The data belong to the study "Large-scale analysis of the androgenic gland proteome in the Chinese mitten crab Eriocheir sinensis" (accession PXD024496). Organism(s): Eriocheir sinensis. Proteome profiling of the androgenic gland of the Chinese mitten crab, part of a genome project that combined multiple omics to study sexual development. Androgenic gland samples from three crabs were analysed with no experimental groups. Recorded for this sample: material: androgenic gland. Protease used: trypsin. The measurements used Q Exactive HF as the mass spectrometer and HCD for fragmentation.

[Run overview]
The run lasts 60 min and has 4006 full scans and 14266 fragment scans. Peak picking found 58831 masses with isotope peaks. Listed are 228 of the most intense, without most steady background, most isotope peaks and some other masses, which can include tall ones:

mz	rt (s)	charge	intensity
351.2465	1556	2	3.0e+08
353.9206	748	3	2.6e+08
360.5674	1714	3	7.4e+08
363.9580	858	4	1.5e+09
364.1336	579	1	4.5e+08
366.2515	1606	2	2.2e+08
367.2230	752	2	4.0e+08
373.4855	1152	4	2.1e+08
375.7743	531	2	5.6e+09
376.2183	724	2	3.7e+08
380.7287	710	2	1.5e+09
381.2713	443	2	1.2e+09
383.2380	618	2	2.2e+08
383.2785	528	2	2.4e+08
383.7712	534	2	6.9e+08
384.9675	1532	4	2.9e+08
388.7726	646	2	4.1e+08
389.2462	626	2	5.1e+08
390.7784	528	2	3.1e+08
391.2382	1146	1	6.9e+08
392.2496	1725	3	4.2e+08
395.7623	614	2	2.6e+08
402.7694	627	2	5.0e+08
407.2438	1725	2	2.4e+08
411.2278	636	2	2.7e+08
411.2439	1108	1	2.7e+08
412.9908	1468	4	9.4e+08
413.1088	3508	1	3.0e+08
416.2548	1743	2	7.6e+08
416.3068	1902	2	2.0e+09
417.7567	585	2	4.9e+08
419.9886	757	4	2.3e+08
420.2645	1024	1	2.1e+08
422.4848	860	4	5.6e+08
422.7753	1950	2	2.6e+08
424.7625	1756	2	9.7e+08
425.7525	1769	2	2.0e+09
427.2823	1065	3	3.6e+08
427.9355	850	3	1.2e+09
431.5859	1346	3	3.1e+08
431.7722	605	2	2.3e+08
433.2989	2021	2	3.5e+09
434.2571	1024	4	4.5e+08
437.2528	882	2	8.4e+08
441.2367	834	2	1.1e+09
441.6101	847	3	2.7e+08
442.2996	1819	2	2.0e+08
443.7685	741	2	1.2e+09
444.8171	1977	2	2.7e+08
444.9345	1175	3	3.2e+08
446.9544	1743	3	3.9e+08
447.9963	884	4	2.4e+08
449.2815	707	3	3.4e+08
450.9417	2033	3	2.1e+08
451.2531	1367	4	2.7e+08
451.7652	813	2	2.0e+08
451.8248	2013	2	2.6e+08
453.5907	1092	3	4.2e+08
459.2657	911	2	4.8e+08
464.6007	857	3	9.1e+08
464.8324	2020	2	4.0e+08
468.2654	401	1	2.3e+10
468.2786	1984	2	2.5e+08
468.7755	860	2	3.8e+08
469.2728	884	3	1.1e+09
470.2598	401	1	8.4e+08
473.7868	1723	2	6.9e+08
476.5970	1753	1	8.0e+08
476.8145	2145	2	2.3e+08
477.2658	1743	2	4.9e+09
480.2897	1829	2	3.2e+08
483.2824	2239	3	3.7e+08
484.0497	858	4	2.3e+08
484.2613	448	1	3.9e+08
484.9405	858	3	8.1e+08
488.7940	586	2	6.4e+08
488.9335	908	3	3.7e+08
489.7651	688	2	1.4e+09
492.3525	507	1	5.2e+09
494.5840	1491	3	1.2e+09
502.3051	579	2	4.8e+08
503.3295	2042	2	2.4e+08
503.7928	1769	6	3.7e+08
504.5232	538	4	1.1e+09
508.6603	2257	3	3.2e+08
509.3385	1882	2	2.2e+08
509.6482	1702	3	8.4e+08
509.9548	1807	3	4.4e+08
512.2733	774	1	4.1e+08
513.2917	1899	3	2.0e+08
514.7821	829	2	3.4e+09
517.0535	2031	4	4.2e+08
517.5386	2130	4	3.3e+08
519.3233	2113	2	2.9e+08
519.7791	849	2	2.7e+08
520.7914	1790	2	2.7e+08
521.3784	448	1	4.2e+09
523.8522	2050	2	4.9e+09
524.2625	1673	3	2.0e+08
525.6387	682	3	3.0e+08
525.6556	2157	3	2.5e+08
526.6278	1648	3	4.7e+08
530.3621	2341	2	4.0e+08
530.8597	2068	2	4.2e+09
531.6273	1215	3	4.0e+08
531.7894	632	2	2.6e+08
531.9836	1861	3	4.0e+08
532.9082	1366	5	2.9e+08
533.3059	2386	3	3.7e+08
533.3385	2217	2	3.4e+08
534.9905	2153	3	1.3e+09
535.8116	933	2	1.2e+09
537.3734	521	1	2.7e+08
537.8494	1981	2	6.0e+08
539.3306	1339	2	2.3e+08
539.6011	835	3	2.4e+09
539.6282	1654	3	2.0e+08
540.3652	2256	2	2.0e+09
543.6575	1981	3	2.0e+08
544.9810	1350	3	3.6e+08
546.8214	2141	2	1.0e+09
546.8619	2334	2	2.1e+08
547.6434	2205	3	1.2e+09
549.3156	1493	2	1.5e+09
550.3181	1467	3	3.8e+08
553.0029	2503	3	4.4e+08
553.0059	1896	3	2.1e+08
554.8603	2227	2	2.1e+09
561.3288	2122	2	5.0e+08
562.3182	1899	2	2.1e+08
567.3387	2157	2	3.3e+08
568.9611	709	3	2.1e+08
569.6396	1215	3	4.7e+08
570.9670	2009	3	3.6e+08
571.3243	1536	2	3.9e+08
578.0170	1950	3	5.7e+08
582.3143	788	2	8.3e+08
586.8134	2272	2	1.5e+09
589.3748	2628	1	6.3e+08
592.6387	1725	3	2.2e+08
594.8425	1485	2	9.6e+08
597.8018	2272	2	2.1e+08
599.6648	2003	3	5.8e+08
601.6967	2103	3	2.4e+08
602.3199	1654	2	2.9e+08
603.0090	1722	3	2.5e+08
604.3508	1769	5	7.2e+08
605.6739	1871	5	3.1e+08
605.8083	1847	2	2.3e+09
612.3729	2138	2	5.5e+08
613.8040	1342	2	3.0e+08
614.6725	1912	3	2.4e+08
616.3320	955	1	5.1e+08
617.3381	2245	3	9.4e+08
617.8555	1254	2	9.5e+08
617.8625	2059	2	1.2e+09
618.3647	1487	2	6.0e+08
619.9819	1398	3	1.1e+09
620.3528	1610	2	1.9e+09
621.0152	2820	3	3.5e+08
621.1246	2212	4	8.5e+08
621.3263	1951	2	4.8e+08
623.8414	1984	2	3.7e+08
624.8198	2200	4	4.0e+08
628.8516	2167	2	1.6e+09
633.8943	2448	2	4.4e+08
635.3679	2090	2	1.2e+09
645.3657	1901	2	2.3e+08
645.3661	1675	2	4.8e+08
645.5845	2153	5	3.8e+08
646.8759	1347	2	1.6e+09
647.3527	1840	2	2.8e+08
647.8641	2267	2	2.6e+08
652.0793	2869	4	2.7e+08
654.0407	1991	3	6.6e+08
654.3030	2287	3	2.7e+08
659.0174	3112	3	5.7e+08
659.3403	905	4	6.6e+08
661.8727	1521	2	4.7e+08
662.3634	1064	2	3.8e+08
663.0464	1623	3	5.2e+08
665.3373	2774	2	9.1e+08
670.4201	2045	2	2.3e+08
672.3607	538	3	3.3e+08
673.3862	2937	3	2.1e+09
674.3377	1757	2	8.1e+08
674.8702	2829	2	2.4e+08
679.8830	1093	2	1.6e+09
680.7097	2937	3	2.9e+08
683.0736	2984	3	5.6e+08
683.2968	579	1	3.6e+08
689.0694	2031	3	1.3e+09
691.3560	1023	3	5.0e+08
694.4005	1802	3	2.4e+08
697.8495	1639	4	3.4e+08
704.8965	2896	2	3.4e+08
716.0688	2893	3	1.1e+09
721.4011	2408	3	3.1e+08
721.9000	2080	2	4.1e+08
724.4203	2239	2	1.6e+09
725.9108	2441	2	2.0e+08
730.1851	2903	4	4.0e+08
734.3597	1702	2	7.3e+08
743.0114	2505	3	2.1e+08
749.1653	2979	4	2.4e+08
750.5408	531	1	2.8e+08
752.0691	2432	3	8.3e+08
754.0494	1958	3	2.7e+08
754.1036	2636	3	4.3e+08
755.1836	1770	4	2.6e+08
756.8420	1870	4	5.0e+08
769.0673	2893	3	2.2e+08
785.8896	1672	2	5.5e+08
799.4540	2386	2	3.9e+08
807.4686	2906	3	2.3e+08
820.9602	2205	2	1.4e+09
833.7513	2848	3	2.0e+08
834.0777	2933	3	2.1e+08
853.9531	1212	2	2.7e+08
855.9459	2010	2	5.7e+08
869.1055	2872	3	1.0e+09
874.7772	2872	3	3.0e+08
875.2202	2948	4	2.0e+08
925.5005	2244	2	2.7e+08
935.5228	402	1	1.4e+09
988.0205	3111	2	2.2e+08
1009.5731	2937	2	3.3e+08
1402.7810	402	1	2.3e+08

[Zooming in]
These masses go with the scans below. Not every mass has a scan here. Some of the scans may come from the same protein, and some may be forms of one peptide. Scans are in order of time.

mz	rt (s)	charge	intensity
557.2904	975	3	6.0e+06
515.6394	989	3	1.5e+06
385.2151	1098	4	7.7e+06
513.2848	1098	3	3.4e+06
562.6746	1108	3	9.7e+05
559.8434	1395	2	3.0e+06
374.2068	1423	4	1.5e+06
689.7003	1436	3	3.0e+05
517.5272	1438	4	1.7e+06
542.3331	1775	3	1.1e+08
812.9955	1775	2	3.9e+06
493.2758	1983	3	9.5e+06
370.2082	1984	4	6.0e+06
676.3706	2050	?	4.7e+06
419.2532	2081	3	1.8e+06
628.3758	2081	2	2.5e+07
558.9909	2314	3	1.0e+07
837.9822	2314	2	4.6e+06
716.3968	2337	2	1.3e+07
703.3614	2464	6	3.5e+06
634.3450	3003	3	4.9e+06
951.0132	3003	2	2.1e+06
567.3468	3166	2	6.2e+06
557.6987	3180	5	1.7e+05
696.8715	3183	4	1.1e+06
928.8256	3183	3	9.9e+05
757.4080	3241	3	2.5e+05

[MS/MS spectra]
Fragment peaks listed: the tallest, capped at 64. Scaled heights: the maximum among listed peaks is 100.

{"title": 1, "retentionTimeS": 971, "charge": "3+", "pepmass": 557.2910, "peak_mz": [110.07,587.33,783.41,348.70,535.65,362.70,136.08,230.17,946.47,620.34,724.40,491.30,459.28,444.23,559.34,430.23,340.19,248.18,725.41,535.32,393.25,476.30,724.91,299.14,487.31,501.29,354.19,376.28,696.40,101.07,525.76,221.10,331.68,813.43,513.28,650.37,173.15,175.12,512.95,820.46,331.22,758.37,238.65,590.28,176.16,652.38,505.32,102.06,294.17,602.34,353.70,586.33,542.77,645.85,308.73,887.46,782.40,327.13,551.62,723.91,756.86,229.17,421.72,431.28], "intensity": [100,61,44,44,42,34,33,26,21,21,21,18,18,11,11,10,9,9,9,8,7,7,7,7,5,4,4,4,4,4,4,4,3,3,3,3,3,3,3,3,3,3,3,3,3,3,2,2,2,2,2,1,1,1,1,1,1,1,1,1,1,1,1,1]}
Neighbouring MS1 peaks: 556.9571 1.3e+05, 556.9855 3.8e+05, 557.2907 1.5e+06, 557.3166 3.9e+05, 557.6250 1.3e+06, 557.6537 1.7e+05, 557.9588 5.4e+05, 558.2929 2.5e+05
Annotated peaks: 491.30 y2 +K(tmt)D, 620.34 y3 +E, 783.41 y4 +Y, 946.47 y5 +Y, 331.22 b1 +(tmt)-T, 459.28 b2 +Q, 587.33 b3 +Q, 724.40 b4 +H, 362.70 b4^2+, 887.46 b5 +Y, 444.23 b5^2+, 525.76 b6^2+ +Y, 590.28 b7^2+ +E, 602.34 y3-H2O, 353.70 b4-H2O^2+, 354.19 b4-NH3^2+, 431.28 a2, 559.34 a3, 696.40 a4, 551.62 p-NH3^3+, 299.14 int(YY-CO), 327.13 int(YY), 487.31 int(EK(tmt)), 650.37 int(YEK(tmt)), 813.43 int(YYEK(tmt)), 101.07 imm. Q, 102.06 imm. E, 110.07 imm. H, 136.08 imm. Y, 230.17 intact tag
Ranking:
- (tmt)-TQQHYYEK(tmt)D (0.99)
Protein: Glycogen phosphorylase, muscle form (PYGM, P00489, Oryctolagus cuniculus), a common contaminant

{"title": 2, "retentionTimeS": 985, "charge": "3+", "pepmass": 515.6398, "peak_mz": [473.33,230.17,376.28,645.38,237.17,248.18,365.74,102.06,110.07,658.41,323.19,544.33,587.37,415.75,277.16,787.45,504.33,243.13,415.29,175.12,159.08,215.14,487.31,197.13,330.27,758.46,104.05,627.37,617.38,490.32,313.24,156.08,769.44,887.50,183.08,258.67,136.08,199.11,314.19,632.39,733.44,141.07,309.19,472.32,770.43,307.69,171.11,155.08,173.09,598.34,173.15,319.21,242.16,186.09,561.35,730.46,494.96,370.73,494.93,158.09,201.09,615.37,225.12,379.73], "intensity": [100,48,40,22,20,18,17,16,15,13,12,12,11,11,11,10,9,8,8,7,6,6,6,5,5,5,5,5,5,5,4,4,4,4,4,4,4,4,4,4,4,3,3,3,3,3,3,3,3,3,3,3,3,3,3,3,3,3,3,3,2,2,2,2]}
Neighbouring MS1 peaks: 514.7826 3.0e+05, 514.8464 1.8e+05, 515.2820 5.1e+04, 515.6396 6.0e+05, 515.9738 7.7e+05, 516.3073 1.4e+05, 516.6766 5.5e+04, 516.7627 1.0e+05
Annotated peaks: 376.28 y1 +K(tmt), 473.33 y2 +P, 237.17 y2^2+, 587.37 y3 +N, 658.41 y4 +A, 787.45 y5 +E, 159.08 b2 +TG, 258.67 b3^2+ +K(tmt), 645.38 b4 +E, 323.19 b4^2+, 758.46 b5 +I, 379.73 b5^2+, 887.50 b6 +E, 769.44 y5-H2O, 770.43 y5-NH3, 141.07 b2-H2O, 627.37 b4-H2O, 314.19 b4-H2O^2+, 370.73 b5-H2O^2+, 617.38 a4, 730.46 a5, 158.09 int(AN-CO), 173.09 int(EA-CO), 183.08 int(EA-H2O), 186.09 int(AN), 201.09 int(EA), 215.14 int(EI-CO), 225.12 int(EI-H2O), 243.13 int(EI), 415.29 int(GK(tmt)), 487.31 int(K(tmt)E), 544.33 int(GK(tmt)E), 102.06 imm. E, 230.17 intact tag
Ranking:
- TGK(tmt)EIEANPK(tmt) (0.99)
Protein: Elongation factor 1-alpha (A0A2D1N515, Eriocheir sinensis)

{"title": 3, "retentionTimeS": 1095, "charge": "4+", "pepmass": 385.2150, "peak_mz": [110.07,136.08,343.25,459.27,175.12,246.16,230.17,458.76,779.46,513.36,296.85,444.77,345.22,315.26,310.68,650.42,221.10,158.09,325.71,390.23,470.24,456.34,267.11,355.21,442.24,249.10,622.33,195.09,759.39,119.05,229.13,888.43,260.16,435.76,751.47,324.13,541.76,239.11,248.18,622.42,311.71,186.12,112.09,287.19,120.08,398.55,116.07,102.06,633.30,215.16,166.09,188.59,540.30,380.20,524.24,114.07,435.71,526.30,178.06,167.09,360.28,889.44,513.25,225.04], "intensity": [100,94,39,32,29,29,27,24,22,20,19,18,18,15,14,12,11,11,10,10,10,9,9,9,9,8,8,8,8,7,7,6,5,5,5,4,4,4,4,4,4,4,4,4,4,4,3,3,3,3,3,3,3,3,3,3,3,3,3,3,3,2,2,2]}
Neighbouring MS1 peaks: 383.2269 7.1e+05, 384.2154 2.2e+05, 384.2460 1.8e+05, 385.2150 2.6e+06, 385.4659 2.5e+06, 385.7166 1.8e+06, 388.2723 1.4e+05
Annotated peaks: 175.12 y1 +R, 246.16 y2 +A, 345.22 y3 +V, 459.27 y4 +N, 622.33 y5 +Y, 759.39 y6 +H, 380.20 y6^2+, 888.43 y7 +E, 513.25 y8^2+ +H, 541.76 y9^2+ +G, 343.25 b1 +(tmt)-I, 456.34 b2 +I, 513.36 b3 +G, 650.42 b4 +H, 325.71 b4^2+, 779.46 b5 +E, 390.23 b5^2+, 458.76 b6^2+ +H, 540.30 b7^2+ +Y, 398.55 b8^3+ +N, 158.09 y1-NH3, 229.13 y2-NH3, 442.24 y4-NH3, 435.71 y7-H2O^2+, 315.26 a1, 622.42 a4, 751.47 a5, 167.09 int(GH-CO), 195.09 int(GH), 239.11 int(HE-CO), 249.10 int(HE-H2O), 267.11 int(HE), 324.13 int(GHE), 102.06 imm. E, 110.07 imm. H, 112.09 imm. R-NH3, 136.08 imm. Y, 230.17 intact tag
Ranking:
- (tmt)-IIGHEHYNVAR (0.99)
Protein: ATP synthase subunit beta (ATPase, A0AAF0Z413, Eriocheir sinensis)

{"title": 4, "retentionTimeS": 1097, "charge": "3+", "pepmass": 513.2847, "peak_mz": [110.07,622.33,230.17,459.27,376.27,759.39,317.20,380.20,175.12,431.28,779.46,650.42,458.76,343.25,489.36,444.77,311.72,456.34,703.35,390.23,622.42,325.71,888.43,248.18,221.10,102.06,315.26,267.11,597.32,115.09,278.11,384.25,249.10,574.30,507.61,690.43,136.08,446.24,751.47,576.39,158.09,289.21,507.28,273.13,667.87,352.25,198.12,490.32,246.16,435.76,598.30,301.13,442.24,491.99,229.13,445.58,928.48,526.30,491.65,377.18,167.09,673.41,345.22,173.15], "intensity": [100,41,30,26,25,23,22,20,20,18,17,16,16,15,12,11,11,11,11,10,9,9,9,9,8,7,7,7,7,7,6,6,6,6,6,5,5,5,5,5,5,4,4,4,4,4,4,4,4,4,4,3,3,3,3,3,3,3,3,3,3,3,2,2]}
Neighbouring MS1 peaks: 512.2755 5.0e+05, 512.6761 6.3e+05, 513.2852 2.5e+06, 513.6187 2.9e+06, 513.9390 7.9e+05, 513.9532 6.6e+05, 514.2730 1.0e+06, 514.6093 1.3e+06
Same neutral mass as scan 3, in a different charge state and at about the same time. Shared peaks include that scan's y1, y2, y3, y4, y5, y6, y6^2+ and y7.
Annotated peaks: 175.12 y1 +R, 246.16 y2 +A, 345.22 y3 +V, 459.27 y4 +N, 622.33 y5 +Y, 759.39 y6 +H, 380.20 y6^2+, 888.43 y7 +E, 598.30 y10^2+ +IGH, 343.25 b1 +(tmt)-I, 456.34 b2 +I, 650.42 b4 +GH, 325.71 b4^2+, 779.46 b5 +E, 390.23 b5^2+, 458.76 b6^2+ +H, 597.32 b8^2+ +YN, 158.09 y1-NH3, 229.13 y2-NH3, 442.24 y4-NH3, 315.26 a1, 622.42 a4, 751.47 a5, 507.28 p-H2O^3+, 507.61 p-NH3^3+, 249.10 int(HE-H2O), 267.11 int(HE), 273.13 int(HY-CO), 278.11 int(YN), 301.13 int(HY), 377.18 int(YNV), 102.06 imm. E, 110.07 imm. H, 136.08 imm. Y, 230.17 intact tag
Ranking:
- (tmt)-IIGHEHYNVAR (0.99)
Protein: ATP synthase subunit beta (ATPase, A0AAF0Z413, Eriocheir sinensis)

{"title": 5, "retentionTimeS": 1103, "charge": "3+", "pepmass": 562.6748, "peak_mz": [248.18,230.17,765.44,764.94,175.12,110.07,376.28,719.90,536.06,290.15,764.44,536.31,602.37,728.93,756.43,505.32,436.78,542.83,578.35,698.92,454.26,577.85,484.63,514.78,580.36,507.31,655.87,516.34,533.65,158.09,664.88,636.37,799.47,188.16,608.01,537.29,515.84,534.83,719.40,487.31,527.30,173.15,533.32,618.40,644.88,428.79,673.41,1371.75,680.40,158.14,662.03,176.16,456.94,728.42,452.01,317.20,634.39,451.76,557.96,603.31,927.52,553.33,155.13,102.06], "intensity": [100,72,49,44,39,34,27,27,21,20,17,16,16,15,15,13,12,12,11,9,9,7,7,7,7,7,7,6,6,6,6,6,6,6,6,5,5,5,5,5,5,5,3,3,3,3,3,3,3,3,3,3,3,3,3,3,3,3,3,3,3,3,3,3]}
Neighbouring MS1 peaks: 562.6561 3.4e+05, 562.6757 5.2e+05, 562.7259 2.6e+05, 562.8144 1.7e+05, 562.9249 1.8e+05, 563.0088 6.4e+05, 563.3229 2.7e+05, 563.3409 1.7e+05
Annotated peaks: 376.28 y1 +K(tmt), 505.32 y2 +E, 602.37 y3 +P, 673.41 y4 +A, 515.84 y5^2+ +K(tmt), 580.36 y6^2+ +E, 644.88 y7^2+ +E, 680.40 y8^2+ +A, 527.30 b3 +(tmt)-PAE, 507.31 b5^2+ +EK(tmt), 542.83 b6^2+ +A, 655.87 b8^2+ +PE, 487.31 y2-H2O, 636.37 y7-NH3^2+, 102.06 imm. E, 230.17 intact tag, 516.34 y5^2+ iso1
Ranking:
- (tmt)-PAEEK(tmt)APEK(tmt) (0.99)
Protein: 26S proteamsome non-ATPase subunit 12 (A0A1P8VFQ2, Eriocheir sinensis)

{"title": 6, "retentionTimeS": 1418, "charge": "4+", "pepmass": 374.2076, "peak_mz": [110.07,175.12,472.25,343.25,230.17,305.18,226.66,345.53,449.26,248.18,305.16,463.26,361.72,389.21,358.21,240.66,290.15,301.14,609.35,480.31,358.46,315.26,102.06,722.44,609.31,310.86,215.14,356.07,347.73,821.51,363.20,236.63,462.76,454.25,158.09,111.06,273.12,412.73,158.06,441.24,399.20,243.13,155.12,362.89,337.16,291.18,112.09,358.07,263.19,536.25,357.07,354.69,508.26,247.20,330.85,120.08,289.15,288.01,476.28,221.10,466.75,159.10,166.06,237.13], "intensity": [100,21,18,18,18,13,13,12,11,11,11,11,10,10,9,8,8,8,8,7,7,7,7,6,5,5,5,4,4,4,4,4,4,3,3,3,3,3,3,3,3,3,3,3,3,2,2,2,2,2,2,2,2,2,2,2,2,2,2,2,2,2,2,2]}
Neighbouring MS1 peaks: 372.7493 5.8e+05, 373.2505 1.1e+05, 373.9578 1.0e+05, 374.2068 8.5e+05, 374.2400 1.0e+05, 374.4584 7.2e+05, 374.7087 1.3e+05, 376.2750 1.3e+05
Annotated peaks: 175.12 y1 +R, 290.15 y2 +D, 389.21 y3 +V, 536.25 y4 +M(ox), 337.16 y5^2+ +H, 343.25 b1 +(tmt)-I, 480.31 b2 +H, 240.66 b2^2+, 609.35 b3 +E, 305.18 b3^2+, 722.44 b4 +L, 361.72 b4^2+, 821.51 b5 +V, 158.09 y1-NH3, 273.12 y2-NH3, 472.25 y4-CH4SO, 609.31 y5-CH4SO, 305.16 y5-CH4SO^2+, 315.26 a1, 358.21 p-CH4SO^4+, 215.14 int(EL-CO), 237.13 int(VH), 243.13 int(EL), 102.06 imm. E, 110.07 imm. H, 112.09 imm. R-NH3, 230.17 intact tag, 358.46 p-CH4SO^4+ iso1
Ranking:
- (tmt)-IHELVHM(ox)VDR (0.75)

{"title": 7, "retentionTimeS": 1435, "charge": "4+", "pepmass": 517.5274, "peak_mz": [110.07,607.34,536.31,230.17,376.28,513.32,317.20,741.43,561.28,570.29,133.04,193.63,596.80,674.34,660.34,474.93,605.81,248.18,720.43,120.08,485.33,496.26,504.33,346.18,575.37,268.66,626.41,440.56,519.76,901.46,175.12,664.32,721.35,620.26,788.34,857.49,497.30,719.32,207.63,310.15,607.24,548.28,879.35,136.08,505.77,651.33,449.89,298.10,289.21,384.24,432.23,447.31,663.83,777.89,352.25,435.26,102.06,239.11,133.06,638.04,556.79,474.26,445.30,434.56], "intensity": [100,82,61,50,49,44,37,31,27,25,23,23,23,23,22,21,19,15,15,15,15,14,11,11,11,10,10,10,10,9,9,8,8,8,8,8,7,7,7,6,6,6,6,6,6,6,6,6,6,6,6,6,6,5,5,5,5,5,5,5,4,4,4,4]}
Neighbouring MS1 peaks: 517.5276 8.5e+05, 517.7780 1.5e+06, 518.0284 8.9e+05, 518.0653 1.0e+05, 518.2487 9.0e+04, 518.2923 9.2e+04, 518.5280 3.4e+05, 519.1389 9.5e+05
Annotated peaks: 376.28 y1 +K(tmt), 536.31 y2 +C(cam), 268.66 y2^2+, 607.34 y3 +A, 720.43 y4 +I, 857.49 y5 +H, 663.83 y9^2+, 721.35 y10^2+ +D, 777.89 y11^2+ +L, 317.20 b1 +(tmt)-S, 513.32 b3 +PV, 626.41 b4 +L, 741.43 b5 +D, 901.46 b6 +C(cam), 519.76 b7^2+ +H, 570.29 b8^2+ +T, 605.81 b9^2+ +A, 674.34 b10^2+ +H, 449.89 b10^3+, 561.28 b8-H2O^2+, 596.80 b9-H2O^2+, 289.21 a1, 485.33 a3, 239.11 int(HT), 298.10 int(C(cam)H), 310.15 int(HTA), 110.07 imm. H, 133.04 imm. C(cam), 230.17 intact tag
Ranking:
- (tmt)-SPVLDC(cam)HTAHIAC(cam)K(tmt) (0.99)
Protein: Elongation factor 1-alpha (A0A2D1N515, Eriocheir sinensis)

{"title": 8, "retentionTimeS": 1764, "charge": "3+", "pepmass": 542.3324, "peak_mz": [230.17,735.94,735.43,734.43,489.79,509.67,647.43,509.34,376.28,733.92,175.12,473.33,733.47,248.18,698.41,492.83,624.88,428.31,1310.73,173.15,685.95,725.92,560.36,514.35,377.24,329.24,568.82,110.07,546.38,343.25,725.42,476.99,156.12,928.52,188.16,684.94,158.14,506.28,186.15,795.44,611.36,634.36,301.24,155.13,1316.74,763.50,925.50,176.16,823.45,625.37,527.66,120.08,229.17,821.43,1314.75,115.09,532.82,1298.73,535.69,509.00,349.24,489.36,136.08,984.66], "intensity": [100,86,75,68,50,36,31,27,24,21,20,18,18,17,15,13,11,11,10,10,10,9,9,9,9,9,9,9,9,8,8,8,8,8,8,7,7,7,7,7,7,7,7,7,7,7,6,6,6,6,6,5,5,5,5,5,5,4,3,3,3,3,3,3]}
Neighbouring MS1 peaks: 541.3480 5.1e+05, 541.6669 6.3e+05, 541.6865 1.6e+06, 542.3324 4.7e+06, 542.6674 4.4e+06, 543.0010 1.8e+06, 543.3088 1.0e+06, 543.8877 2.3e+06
Annotated peaks: 376.28 y1 +K(tmt), 489.36 y2 +I, 546.38 y3 +G, 647.43 y4 +T, 560.36 y6^2+ +K(tmt)D, 624.88 y7^2+ +E, 377.24 b1 +(tmt)-F, 506.28 b2 +E, 489.79 b4^2+ +K(tmt)D, 568.82 b6^2+ +TG, 349.24 a1, 120.08 imm. F, 230.17 intact tag
Ranking:
- (tmt)-FEK(tmt)DTGIK(tmt) (0.99)
Protein: Maltose/maltodextrin-binding periplasmic protein (malE, P0AEX9, Escherichia coli)

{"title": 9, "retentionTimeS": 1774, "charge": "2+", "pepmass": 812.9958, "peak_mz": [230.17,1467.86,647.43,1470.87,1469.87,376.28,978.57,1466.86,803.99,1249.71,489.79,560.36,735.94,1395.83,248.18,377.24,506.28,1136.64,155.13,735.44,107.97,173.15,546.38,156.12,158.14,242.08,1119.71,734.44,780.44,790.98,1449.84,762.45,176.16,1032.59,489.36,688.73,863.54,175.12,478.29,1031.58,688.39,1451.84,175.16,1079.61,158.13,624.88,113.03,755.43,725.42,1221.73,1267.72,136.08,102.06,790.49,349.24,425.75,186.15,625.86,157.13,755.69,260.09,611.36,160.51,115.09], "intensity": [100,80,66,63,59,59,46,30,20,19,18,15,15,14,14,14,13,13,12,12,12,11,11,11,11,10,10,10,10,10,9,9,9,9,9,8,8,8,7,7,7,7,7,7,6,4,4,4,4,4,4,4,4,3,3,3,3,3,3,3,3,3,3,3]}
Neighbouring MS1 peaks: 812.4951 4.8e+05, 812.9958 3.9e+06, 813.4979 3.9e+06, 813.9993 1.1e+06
Same neutral mass as scan 8, at another charge and at about the same time. The peaks in common include scan 8's b2, b4^2+, y1, y2, y3, y4, y6^2+ and y7^2+.
Annotated peaks: 376.28 y1 +K(tmt), 489.36 y2 +I, 546.38 y3 +G, 647.43 y4 +T, 762.45 y5 +D, 1119.71 y6 +K(tmt), 560.36 y6^2+, 624.88 y7^2+ +E, 377.24 b1 +(tmt)-F, 506.28 b2 +E, 863.54 b3 +K(tmt), 978.57 b4 +D, 489.79 b4^2+, 1079.61 b5 +T, 1136.64 b6 +G, 1249.71 b7 +I, 349.24 a1, 478.29 a2, 1221.73 a7, 803.99 p-H2O^2+, 102.06 imm. E, 230.17 intact tag
Ranking:
- (tmt)-FEK(tmt)DTGIK(tmt) (0.99)
Protein: Maltose/maltodextrin-binding periplasmic protein (malE, P0AEX9, Escherichia coli)

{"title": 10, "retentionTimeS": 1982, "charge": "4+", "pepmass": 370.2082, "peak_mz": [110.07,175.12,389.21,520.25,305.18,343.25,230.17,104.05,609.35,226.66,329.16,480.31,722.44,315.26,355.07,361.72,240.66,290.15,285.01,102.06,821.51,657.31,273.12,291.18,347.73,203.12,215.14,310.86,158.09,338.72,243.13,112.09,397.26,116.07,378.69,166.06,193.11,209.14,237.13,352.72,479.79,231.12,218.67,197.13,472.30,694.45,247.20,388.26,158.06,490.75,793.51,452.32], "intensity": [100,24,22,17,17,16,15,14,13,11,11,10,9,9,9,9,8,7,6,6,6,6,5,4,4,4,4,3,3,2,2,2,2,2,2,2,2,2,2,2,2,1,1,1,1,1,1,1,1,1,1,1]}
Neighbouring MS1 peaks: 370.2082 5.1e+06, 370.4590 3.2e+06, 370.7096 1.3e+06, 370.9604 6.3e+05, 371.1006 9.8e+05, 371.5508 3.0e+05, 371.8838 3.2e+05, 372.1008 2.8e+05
Annotated peaks: 175.12 y1 +R, 290.15 y2 +D, 389.21 y3 +V, 520.25 y4 +M, 657.31 y5 +H, 329.16 y5^2+, 378.69 y6^2+ +V, 343.25 b1 +(tmt)-I, 480.31 b2 +H, 240.66 b2^2+, 609.35 b3 +E, 305.18 b3^2+, 722.44 b4 +L, 361.72 b4^2+, 821.51 b5 +V, 479.79 b6^2+ +H, 158.09 y1-NH3, 273.12 y2-NH3, 490.75 y8-H2O^2+, 352.72 b4-H2O^2+, 315.26 a1, 452.32 a2, 694.45 a4, 793.51 a5, 203.12 int(MV-CO), 209.14 int(VH-CO), 215.14 int(EL-CO), 231.12 int(MV), 237.13 int(VH), 243.13 int(EL), 102.06 imm. E, 104.05 imm. M, 110.07 imm. H, 112.09 imm. R-NH3, 230.17 intact tag
Ranking:
- (tmt)-IHELVHMVDR (0.75)

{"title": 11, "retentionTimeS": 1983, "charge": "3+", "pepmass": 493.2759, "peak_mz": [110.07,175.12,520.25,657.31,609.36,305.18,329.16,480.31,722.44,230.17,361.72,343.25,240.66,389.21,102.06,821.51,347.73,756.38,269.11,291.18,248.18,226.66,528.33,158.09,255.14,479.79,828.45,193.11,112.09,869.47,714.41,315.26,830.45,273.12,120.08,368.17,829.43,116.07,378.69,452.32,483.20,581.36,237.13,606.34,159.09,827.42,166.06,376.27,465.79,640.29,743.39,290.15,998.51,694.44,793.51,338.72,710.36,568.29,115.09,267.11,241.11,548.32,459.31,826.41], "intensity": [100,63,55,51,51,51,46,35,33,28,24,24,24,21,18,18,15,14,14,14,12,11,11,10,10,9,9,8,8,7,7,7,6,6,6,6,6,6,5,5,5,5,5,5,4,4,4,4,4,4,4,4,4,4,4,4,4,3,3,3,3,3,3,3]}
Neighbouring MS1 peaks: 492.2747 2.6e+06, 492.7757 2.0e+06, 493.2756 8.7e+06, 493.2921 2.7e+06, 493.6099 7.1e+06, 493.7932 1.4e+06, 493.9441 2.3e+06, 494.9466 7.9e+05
Annotated peaks: 175.12 y1 +R, 290.15 y2 +D, 389.21 y3 +V, 520.25 y4 +M, 657.31 y5 +H, 329.16 y5^2+, 756.38 y6 +V, 378.69 y6^2+, 869.47 y7 +L, 998.51 y8 +E, 568.29 y9^2+ +H, 343.25 b1 +(tmt)-I, 480.31 b2 +H, 240.66 b2^2+, 609.36 b3 +E, 305.18 b3^2+, 722.44 b4 +L, 361.72 b4^2+, 821.51 b5 +V, 479.79 b6^2+ +H, 158.09 y1-NH3, 273.12 y2-NH3, 640.29 y5-NH3, 315.26 a1, 452.32 a2, 581.36 a3, 694.44 a4, 793.51 a5, 237.13 int(VH), 241.11 int(HM-CO), 267.11 int(HE), 269.11 int(HM), 368.17 int(VHM), 483.20 int(HMVD), 102.06 imm. E, 110.07 imm. H, 112.09 imm. R-NH3, 230.17 intact tag
Ranking:
- (tmt)-IHELVHMVDR (0.75)

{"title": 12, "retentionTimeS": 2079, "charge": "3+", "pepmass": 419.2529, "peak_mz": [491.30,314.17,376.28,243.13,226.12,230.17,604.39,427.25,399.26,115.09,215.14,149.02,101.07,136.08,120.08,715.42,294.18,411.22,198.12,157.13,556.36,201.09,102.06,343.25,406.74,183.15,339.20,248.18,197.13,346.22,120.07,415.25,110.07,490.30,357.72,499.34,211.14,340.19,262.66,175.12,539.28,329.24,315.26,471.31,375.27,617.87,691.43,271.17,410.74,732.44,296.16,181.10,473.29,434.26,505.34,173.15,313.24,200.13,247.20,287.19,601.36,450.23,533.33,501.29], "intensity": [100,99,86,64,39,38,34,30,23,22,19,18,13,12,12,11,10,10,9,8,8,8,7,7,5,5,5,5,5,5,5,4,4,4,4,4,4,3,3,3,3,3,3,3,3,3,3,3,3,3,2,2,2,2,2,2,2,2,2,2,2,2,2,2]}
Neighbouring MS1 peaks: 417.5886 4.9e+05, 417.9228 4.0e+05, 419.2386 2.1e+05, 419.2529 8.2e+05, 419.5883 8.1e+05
Annotated peaks: 376.28 y1 +K(tmt), 491.30 y2 +D, 604.39 y3 +I, 732.44 y4 +Q, 415.25 y5^2+ +P, 243.13 b2 +IE, 314.17 b3 +A, 427.25 b4 +I, 473.29 y2-H2O, 294.18 y3-NH3^2+, 715.42 y4-NH3, 357.72 y4-H2O^2+, 406.74 y5-NH3^2+, 296.16 b3-H2O, 215.14 a2, 399.26 a4, 183.15 int(IP-CO), 198.12 int(PQ-CO), 201.09 int(EA), 211.14 int(IP), 226.12 int(PQ), 339.20 int(IPQ), 411.22 int(EAIP), 101.07 imm. Q, 102.06 imm. E, 230.17 intact tag
Ranking:
- IEAIPQIDK(tmt) (0.99)
Protein: Glutathione S-transferase class-mu 26 kDa isozyme (P08515, Schistosoma japonicum)

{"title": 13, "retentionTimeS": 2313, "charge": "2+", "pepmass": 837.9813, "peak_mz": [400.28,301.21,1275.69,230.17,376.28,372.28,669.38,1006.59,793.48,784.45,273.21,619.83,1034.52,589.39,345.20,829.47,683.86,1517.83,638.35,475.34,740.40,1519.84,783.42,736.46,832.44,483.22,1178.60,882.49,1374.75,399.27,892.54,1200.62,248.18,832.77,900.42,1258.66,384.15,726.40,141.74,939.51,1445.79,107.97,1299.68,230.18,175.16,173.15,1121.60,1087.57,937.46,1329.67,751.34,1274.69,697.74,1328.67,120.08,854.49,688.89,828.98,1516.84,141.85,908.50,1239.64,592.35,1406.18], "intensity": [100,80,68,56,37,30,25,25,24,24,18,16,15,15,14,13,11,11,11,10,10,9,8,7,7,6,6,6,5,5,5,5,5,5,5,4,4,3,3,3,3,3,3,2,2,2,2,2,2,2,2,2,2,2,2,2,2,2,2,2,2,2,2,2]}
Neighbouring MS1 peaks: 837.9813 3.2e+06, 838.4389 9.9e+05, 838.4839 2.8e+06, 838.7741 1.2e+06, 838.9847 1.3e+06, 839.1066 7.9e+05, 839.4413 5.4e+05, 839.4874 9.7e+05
Annotated peaks: 376.28 y1 +K(tmt), 475.34 y2 +V, 589.39 y3 +N, 736.46 y4 +F, 793.48 y5 +G, 892.54 y6 +V, 1006.59 y7 +N, 1275.69 y10 +PGD, 638.35 y10^2+, 1374.75 y11 +V, 301.21 b1 +(tmt)-A, 400.28 b2 +V, 669.38 b5 +PGD, 783.42 b6 +N, 882.49 b7 +V, 939.51 b8 +G, 1200.62 b10 +FN, 1299.68 b11 +V, 1258.66 y10-NH3, 273.21 a1, 372.28 a2, 854.49 a7, 828.98 p-H2O^2+, 829.47 p-NH3^2+, 384.15 int(PGDN), 483.22 int(PGDNV), 120.08 imm. F, 230.17 intact tag
Ranking:
- (tmt)-AVPGDNVGFNVK(tmt) (0.99)
Protein: Elongation factor 1-alpha (A0A2D1N515, Eriocheir sinensis)

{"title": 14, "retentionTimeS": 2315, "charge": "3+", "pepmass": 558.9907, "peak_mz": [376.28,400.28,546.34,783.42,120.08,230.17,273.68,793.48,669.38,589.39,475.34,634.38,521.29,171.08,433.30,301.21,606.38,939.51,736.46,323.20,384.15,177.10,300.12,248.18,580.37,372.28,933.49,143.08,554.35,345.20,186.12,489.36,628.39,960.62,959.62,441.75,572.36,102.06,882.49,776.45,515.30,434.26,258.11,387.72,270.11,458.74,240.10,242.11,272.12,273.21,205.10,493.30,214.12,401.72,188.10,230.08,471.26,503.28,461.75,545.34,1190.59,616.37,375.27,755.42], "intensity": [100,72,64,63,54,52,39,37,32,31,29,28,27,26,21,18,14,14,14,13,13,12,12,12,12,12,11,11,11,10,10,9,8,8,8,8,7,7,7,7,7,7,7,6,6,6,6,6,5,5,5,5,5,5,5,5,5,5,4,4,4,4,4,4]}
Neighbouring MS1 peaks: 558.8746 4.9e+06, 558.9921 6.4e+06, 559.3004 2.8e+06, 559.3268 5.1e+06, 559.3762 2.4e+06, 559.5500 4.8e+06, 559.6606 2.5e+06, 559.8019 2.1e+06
Same neutral mass as scan 13, at another charge and at about the same time. The peaks in common include that scan's b6, b7, b8, y1, y2, y3, y4 and y5.
Annotated peaks: 376.28 y1 +K(tmt), 475.34 y2 +V, 589.39 y3 +N, 736.46 y4 +F, 793.48 y5 +G, 301.21 b1 +(tmt)-A, 400.28 b2 +V, 554.35 b4 +PG, 669.38 b5 +D, 783.42 b6 +N, 882.49 b7 +V, 939.51 b8 +G, 572.36 y3-NH3, 776.45 y5-NH3, 273.21 a1, 372.28 a2, 755.42 a6, 177.10 int(GF-CO), 186.12 int(NV-CO), 205.10 int(GF), 214.12 int(NV), 230.08 int(DN), 270.11 int(PGD), 384.15 int(PGDN), 120.08 imm. F, 230.17 intact tag
Ranking:
- (tmt)-AVPGDNVGFNVK(tmt) (0.99)
Protein: Elongation factor 1-alpha (A0A2D1N515, Eriocheir sinensis)

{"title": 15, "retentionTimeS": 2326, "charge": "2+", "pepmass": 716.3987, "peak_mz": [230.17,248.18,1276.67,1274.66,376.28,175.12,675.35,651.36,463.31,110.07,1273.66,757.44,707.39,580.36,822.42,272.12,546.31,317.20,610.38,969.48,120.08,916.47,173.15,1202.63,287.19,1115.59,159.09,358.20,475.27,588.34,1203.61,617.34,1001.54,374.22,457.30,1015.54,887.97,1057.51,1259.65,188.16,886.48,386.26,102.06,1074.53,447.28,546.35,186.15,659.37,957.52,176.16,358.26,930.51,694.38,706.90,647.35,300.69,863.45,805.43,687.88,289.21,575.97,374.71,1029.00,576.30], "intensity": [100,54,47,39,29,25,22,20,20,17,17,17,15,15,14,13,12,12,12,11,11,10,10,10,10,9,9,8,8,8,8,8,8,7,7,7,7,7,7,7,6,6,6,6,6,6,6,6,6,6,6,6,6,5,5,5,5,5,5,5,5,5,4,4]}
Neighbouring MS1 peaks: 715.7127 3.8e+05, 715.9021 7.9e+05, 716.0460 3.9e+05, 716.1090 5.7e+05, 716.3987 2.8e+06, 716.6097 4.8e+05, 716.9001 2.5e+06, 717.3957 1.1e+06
Annotated peaks: 376.28 y1 +K(tmt), 463.31 y2 +S, 610.38 y3 +F, 757.44 y4 +F, 886.48 y5 +E, 957.52 y6 +A, 1115.59 y8 +GT, 317.20 b1 +(tmt)-S, 374.22 b2 +G, 475.27 b3 +T, 546.31 b4 +A, 675.35 b5 +E, 822.42 b6 +F, 969.48 b7 +F, 358.26 y1-H2O, 289.21 a1, 447.28 a3, 647.35 a5, 707.39 p-H2O^2+, 102.06 imm. E, 120.08 imm. F, 230.17 intact tag
Ranking:
- (tmt)-SGTAEFFSK(tmt) (0.99)
Protein: Heat shock protein 83 (HSP90, A0AAF0YZZ3, Eriocheir sinensis)

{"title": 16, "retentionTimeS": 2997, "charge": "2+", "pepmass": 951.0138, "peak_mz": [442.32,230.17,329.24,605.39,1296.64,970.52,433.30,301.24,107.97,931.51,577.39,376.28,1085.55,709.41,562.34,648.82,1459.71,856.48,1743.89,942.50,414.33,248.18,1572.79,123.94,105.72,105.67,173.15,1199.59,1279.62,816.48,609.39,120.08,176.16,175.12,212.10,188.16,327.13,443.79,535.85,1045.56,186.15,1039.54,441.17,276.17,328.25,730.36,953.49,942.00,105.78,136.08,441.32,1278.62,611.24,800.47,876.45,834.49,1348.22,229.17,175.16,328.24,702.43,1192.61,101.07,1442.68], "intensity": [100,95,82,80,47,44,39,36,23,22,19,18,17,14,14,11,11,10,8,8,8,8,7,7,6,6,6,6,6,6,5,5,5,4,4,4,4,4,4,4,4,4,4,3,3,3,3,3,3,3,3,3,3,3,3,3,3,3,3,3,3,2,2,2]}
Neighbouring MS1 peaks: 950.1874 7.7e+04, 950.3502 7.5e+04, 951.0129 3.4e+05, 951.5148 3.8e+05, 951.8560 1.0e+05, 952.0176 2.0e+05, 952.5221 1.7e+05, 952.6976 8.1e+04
Annotated peaks: 376.28 y1 +K(tmt), 433.30 y2 +G, 562.34 y3 +E, 709.41 y4 +F, 856.48 y5 +F, 970.52 y6 +N, 1085.55 y7 +D, 1199.59 y8 +N, 1296.64 y9 +P, 648.82 y9^2+, 1459.71 y10 +Y, 730.36 y10^2+, 1572.79 y11 +L, 329.24 b1 +(tmt)-V, 442.32 b2 +L, 605.39 b3 +Y, 816.48 b5 +PN, 931.51 b6 +D, 1045.56 b7 +N, 1192.61 b8 +F, 953.49 y6-NH3, 1278.62 y9-H2O, 1279.62 y9-NH3, 1442.68 y10-NH3, 301.24 a1, 414.33 a2, 577.39 a3, 942.50 p-NH3^2+, 212.10 int(PN), 327.13 int(PND), 441.17 int(PNDN), 120.08 imm. F, 136.08 imm. Y, 230.17 intact tag
Ranking:
- (tmt)-VLYPNDNFFEGK(tmt) (0.99)
Protein: Glycogen phosphorylase, muscle form (PYGM, P00489, Oryctolagus cuniculus), a common contaminant

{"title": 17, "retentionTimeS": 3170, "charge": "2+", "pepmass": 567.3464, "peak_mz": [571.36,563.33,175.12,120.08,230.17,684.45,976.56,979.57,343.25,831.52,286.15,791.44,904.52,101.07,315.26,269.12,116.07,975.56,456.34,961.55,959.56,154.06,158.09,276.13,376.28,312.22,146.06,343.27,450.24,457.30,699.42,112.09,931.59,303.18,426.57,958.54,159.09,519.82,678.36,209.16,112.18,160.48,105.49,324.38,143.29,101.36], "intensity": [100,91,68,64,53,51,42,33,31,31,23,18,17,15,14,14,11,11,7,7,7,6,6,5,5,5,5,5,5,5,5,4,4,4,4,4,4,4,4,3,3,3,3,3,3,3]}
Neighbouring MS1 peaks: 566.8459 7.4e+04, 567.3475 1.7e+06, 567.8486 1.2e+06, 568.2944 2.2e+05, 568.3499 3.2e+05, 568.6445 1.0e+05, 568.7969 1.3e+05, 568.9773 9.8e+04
Annotated peaks: 175.12 y1 +R, 303.18 y2 +Q, 450.24 y3 +F, 563.33 y4 +L, 678.36 y5 +D, 791.44 y6 +L, 343.25 b1 +(tmt)-L, 456.34 b2 +L, 571.36 b3 +D, 684.45 b4 +L, 831.52 b5 +F, 158.09 y1-NH3, 286.15 y2-NH3, 315.26 a1, 276.13 int(FQ), 101.07 imm. Q, 112.09 imm. R-NH3, 120.08 imm. F, 230.17 intact tag
Ranking:
- (tmt)-LLDLFQR (0.99)
Protein: Cullin-5 (Cul5, A0A140D045, Eriocheir sinensis)

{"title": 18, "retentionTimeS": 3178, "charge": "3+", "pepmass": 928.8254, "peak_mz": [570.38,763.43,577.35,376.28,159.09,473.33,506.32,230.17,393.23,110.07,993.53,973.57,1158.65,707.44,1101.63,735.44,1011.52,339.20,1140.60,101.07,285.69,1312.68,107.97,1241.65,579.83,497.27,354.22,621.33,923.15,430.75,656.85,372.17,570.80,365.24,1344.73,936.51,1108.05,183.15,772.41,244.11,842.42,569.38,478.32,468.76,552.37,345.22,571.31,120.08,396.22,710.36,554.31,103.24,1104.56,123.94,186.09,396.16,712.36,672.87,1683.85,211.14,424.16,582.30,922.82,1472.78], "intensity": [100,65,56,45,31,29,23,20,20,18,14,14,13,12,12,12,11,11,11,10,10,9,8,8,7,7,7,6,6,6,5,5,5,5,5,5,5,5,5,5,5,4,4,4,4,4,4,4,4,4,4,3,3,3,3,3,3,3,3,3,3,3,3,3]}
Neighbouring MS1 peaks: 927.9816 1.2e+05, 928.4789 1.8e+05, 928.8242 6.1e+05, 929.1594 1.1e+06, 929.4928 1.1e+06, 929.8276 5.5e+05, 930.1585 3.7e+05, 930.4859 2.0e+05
Annotated peaks: 376.28 y1 +K(tmt), 473.33 y2 +P, 570.38 y3 +P, 285.69 y3^2+, 707.44 y4 +H, 354.22 y4^2+, 936.51 y7 +GGD, 468.76 y7^2+, 993.53 y8 +G, 497.27 y8^2+, 1140.60 y9 +F, 570.80 y9^2+, 1241.65 y10 +T, 621.33 y10^2+, 1312.68 y11 +A, 656.85 y11^2+, 1683.85 y14 +GWQ, 842.42 y14^2+, 1011.52 y17^2+ +PLQ, 1104.56 y18^2+ +W, 393.23 b1 +(tmt)-Y, 506.32 b2 +I, 577.35 b3 +A, 763.43 b4 +W, 973.57 b6 +PL, 1101.63 b7 +Q, 1158.65 b8 +G, 1344.73 b9 +W, 1472.78 b10 +Q, 1108.05 b18^2+, 552.37 y3-H2O, 712.36 y12-NH3^2+, 365.24 a1, 478.32 a2, 735.44 a4, 922.82 p-H2O^3+, 923.15 p-NH3^3+, 183.15 int(PL-CO), 186.09 int(QG), 211.14 int(PL), 244.11 int(GW), 339.20 int(PLQ), 372.17 int(QGW), 396.22 int(PLQG), 582.30 int(PLQGW), 710.36 int(PLQGWQ), 101.07 imm. Q, 110.07 imm. H, 120.08 imm. F, 159.09 imm. W, 230.17 intact tag
Ranking:
- (tmt)-YIAWPLQGWQATFGGGDHPPK(tmt) (0.99)
Protein: Glutathione S-transferase class-mu 26 kDa isozyme (P08515, Schistosoma japonicum)

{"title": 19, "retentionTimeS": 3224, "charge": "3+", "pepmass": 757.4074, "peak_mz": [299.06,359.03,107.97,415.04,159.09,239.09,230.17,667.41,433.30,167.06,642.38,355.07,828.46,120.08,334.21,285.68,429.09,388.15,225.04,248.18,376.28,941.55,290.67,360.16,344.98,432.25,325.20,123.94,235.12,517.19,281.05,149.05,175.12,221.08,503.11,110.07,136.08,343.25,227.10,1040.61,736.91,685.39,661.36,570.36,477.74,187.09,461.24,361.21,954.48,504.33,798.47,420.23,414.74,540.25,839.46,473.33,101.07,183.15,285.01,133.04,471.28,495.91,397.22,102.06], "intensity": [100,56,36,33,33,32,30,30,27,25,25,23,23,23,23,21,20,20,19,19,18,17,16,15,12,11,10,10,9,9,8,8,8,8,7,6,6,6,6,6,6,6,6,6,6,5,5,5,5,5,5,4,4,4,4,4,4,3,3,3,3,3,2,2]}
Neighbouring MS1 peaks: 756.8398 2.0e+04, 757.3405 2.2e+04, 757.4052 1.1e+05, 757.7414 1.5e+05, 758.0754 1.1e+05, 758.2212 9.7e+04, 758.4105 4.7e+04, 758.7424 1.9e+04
Annotated peaks: 376.28 y1 +K(tmt), 433.30 y2 +G, 570.36 y3 +H, 285.68 y3^2+, 667.41 y4 +P, 334.21 y4^2+, 839.46 y6 +GD, 420.23 y6^2+, 954.48 y7 +N(deam), 477.74 y7^2+, 361.21 b1 +(tmt)-M, 432.25 b2 +A, 642.38 b4 +PL, 828.46 b5 +W, 941.55 b6 +L, 1040.61 b7 +V, 397.22 int(PLW), 102.06 imm. E, 110.07 imm. H, 120.08 imm. F, 159.09 imm. W, 230.17 intact tag
Ranking:
- (tmt)-MAPLWLVFEN(deam)GDPHGK(tmt) (0.99)
Protein: phosphatidylinositol 3-kinase (A0A0N6VTH7, Eriocheir sinensis)

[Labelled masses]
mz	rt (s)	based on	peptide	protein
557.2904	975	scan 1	(tmt)-TQQHYYEK(tmt)D	PYGM of Oryctolagus cuniculus, a contaminant
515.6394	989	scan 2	TGK(tmt)EIEANPK(tmt)	Elongation factor 1-alpha (A0A2D1N515)
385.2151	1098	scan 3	(tmt)-IIGHEHYNVAR	ATPase
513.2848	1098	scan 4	(tmt)-IIGHEHYNVAR	ATPase
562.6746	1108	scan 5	(tmt)-PAEEK(tmt)APEK(tmt)	26S proteamsome non-ATPase subunit 12 (A0A1P8VFQ2)
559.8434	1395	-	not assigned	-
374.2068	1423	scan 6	(tmt)-IHELVHM(ox)VDR (uncertain)	-
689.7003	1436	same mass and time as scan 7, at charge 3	(tmt)-SPVLDC(cam)HTAHIAC(cam)K(tmt)	Elongation factor 1-alpha (A0A2D1N515)
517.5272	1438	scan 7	(tmt)-SPVLDC(cam)HTAHIAC(cam)K(tmt)	Elongation factor 1-alpha (A0A2D1N515)
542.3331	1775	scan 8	(tmt)-FEK(tmt)DTGIK(tmt)	malE
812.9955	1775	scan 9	(tmt)-FEK(tmt)DTGIK(tmt)	malE
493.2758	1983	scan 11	(tmt)-IHELVHMVDR (uncertain)	-
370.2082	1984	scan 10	(tmt)-IHELVHMVDR (uncertain)	-
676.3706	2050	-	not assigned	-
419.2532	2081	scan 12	IEAIPQIDK(tmt)	Glutathione S-transferase class-mu 26 kDa isozyme (P08515)
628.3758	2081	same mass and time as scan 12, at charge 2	IEAIPQIDK(tmt)	Glutathione S-transferase class-mu 26 kDa isozyme (P08515)
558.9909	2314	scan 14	(tmt)-AVPGDNVGFNVK(tmt)	Elongation factor 1-alpha (A0A2D1N515)
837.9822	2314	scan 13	(tmt)-AVPGDNVGFNVK(tmt)	Elongation factor 1-alpha (A0A2D1N515)
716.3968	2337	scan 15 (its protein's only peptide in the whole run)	(tmt)-SGTAEFFSK(tmt)	HSP90 (rests on one peptide)
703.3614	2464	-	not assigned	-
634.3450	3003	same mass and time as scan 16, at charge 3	(tmt)-VLYPNDNFFEGK(tmt)	PYGM of Oryctolagus cuniculus, a contaminant
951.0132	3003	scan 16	(tmt)-VLYPNDNFFEGK(tmt)	PYGM of Oryctolagus cuniculus, a contaminant
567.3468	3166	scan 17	(tmt)-LLDLFQR	Cul5
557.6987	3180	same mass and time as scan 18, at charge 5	(tmt)-YIAWPLQGWQATFGGGDHPPK(tmt)	Glutathione S-transferase class-mu 26 kDa isozyme (P08515)
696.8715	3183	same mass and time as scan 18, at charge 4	(tmt)-YIAWPLQGWQATFGGGDHPPK(tmt)	Glutathione S-transferase class-mu 26 kDa isozyme (P08515)
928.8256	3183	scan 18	(tmt)-YIAWPLQGWQATFGGGDHPPK(tmt)	Glutathione S-transferase class-mu 26 kDa isozyme (P08515)
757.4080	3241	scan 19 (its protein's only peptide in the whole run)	(tmt)-MAPLWLVFEN(deam)GDPHGK(tmt)	phosphatidylinositol 3-kinase (A0A0N6VTH7) (rests on one peptide)

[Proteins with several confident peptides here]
- Scans 1 and 16: 2 peptides of Glycogen phosphorylase, muscle form (PYGM, P00489, Oryctolagus cuniculus), a common contaminant. These scans cover residues 71-79 and 279-290 of its 843 residues.
- Scans 2, 7, 13 and 14: 3 peptides of Elongation factor 1-alpha (A0A2D1N515, Eriocheir sinensis). These scans cover residues 302-313, 358-371 and 383-392 of its 461 residues.
- Scans 12 and 18: 2 peptides of Glutathione S-transferase class-mu 26 kDa isozyme (P08515, Schistosoma japonicum). These scans cover residues 183-191 and 198-218 of its 218 residues.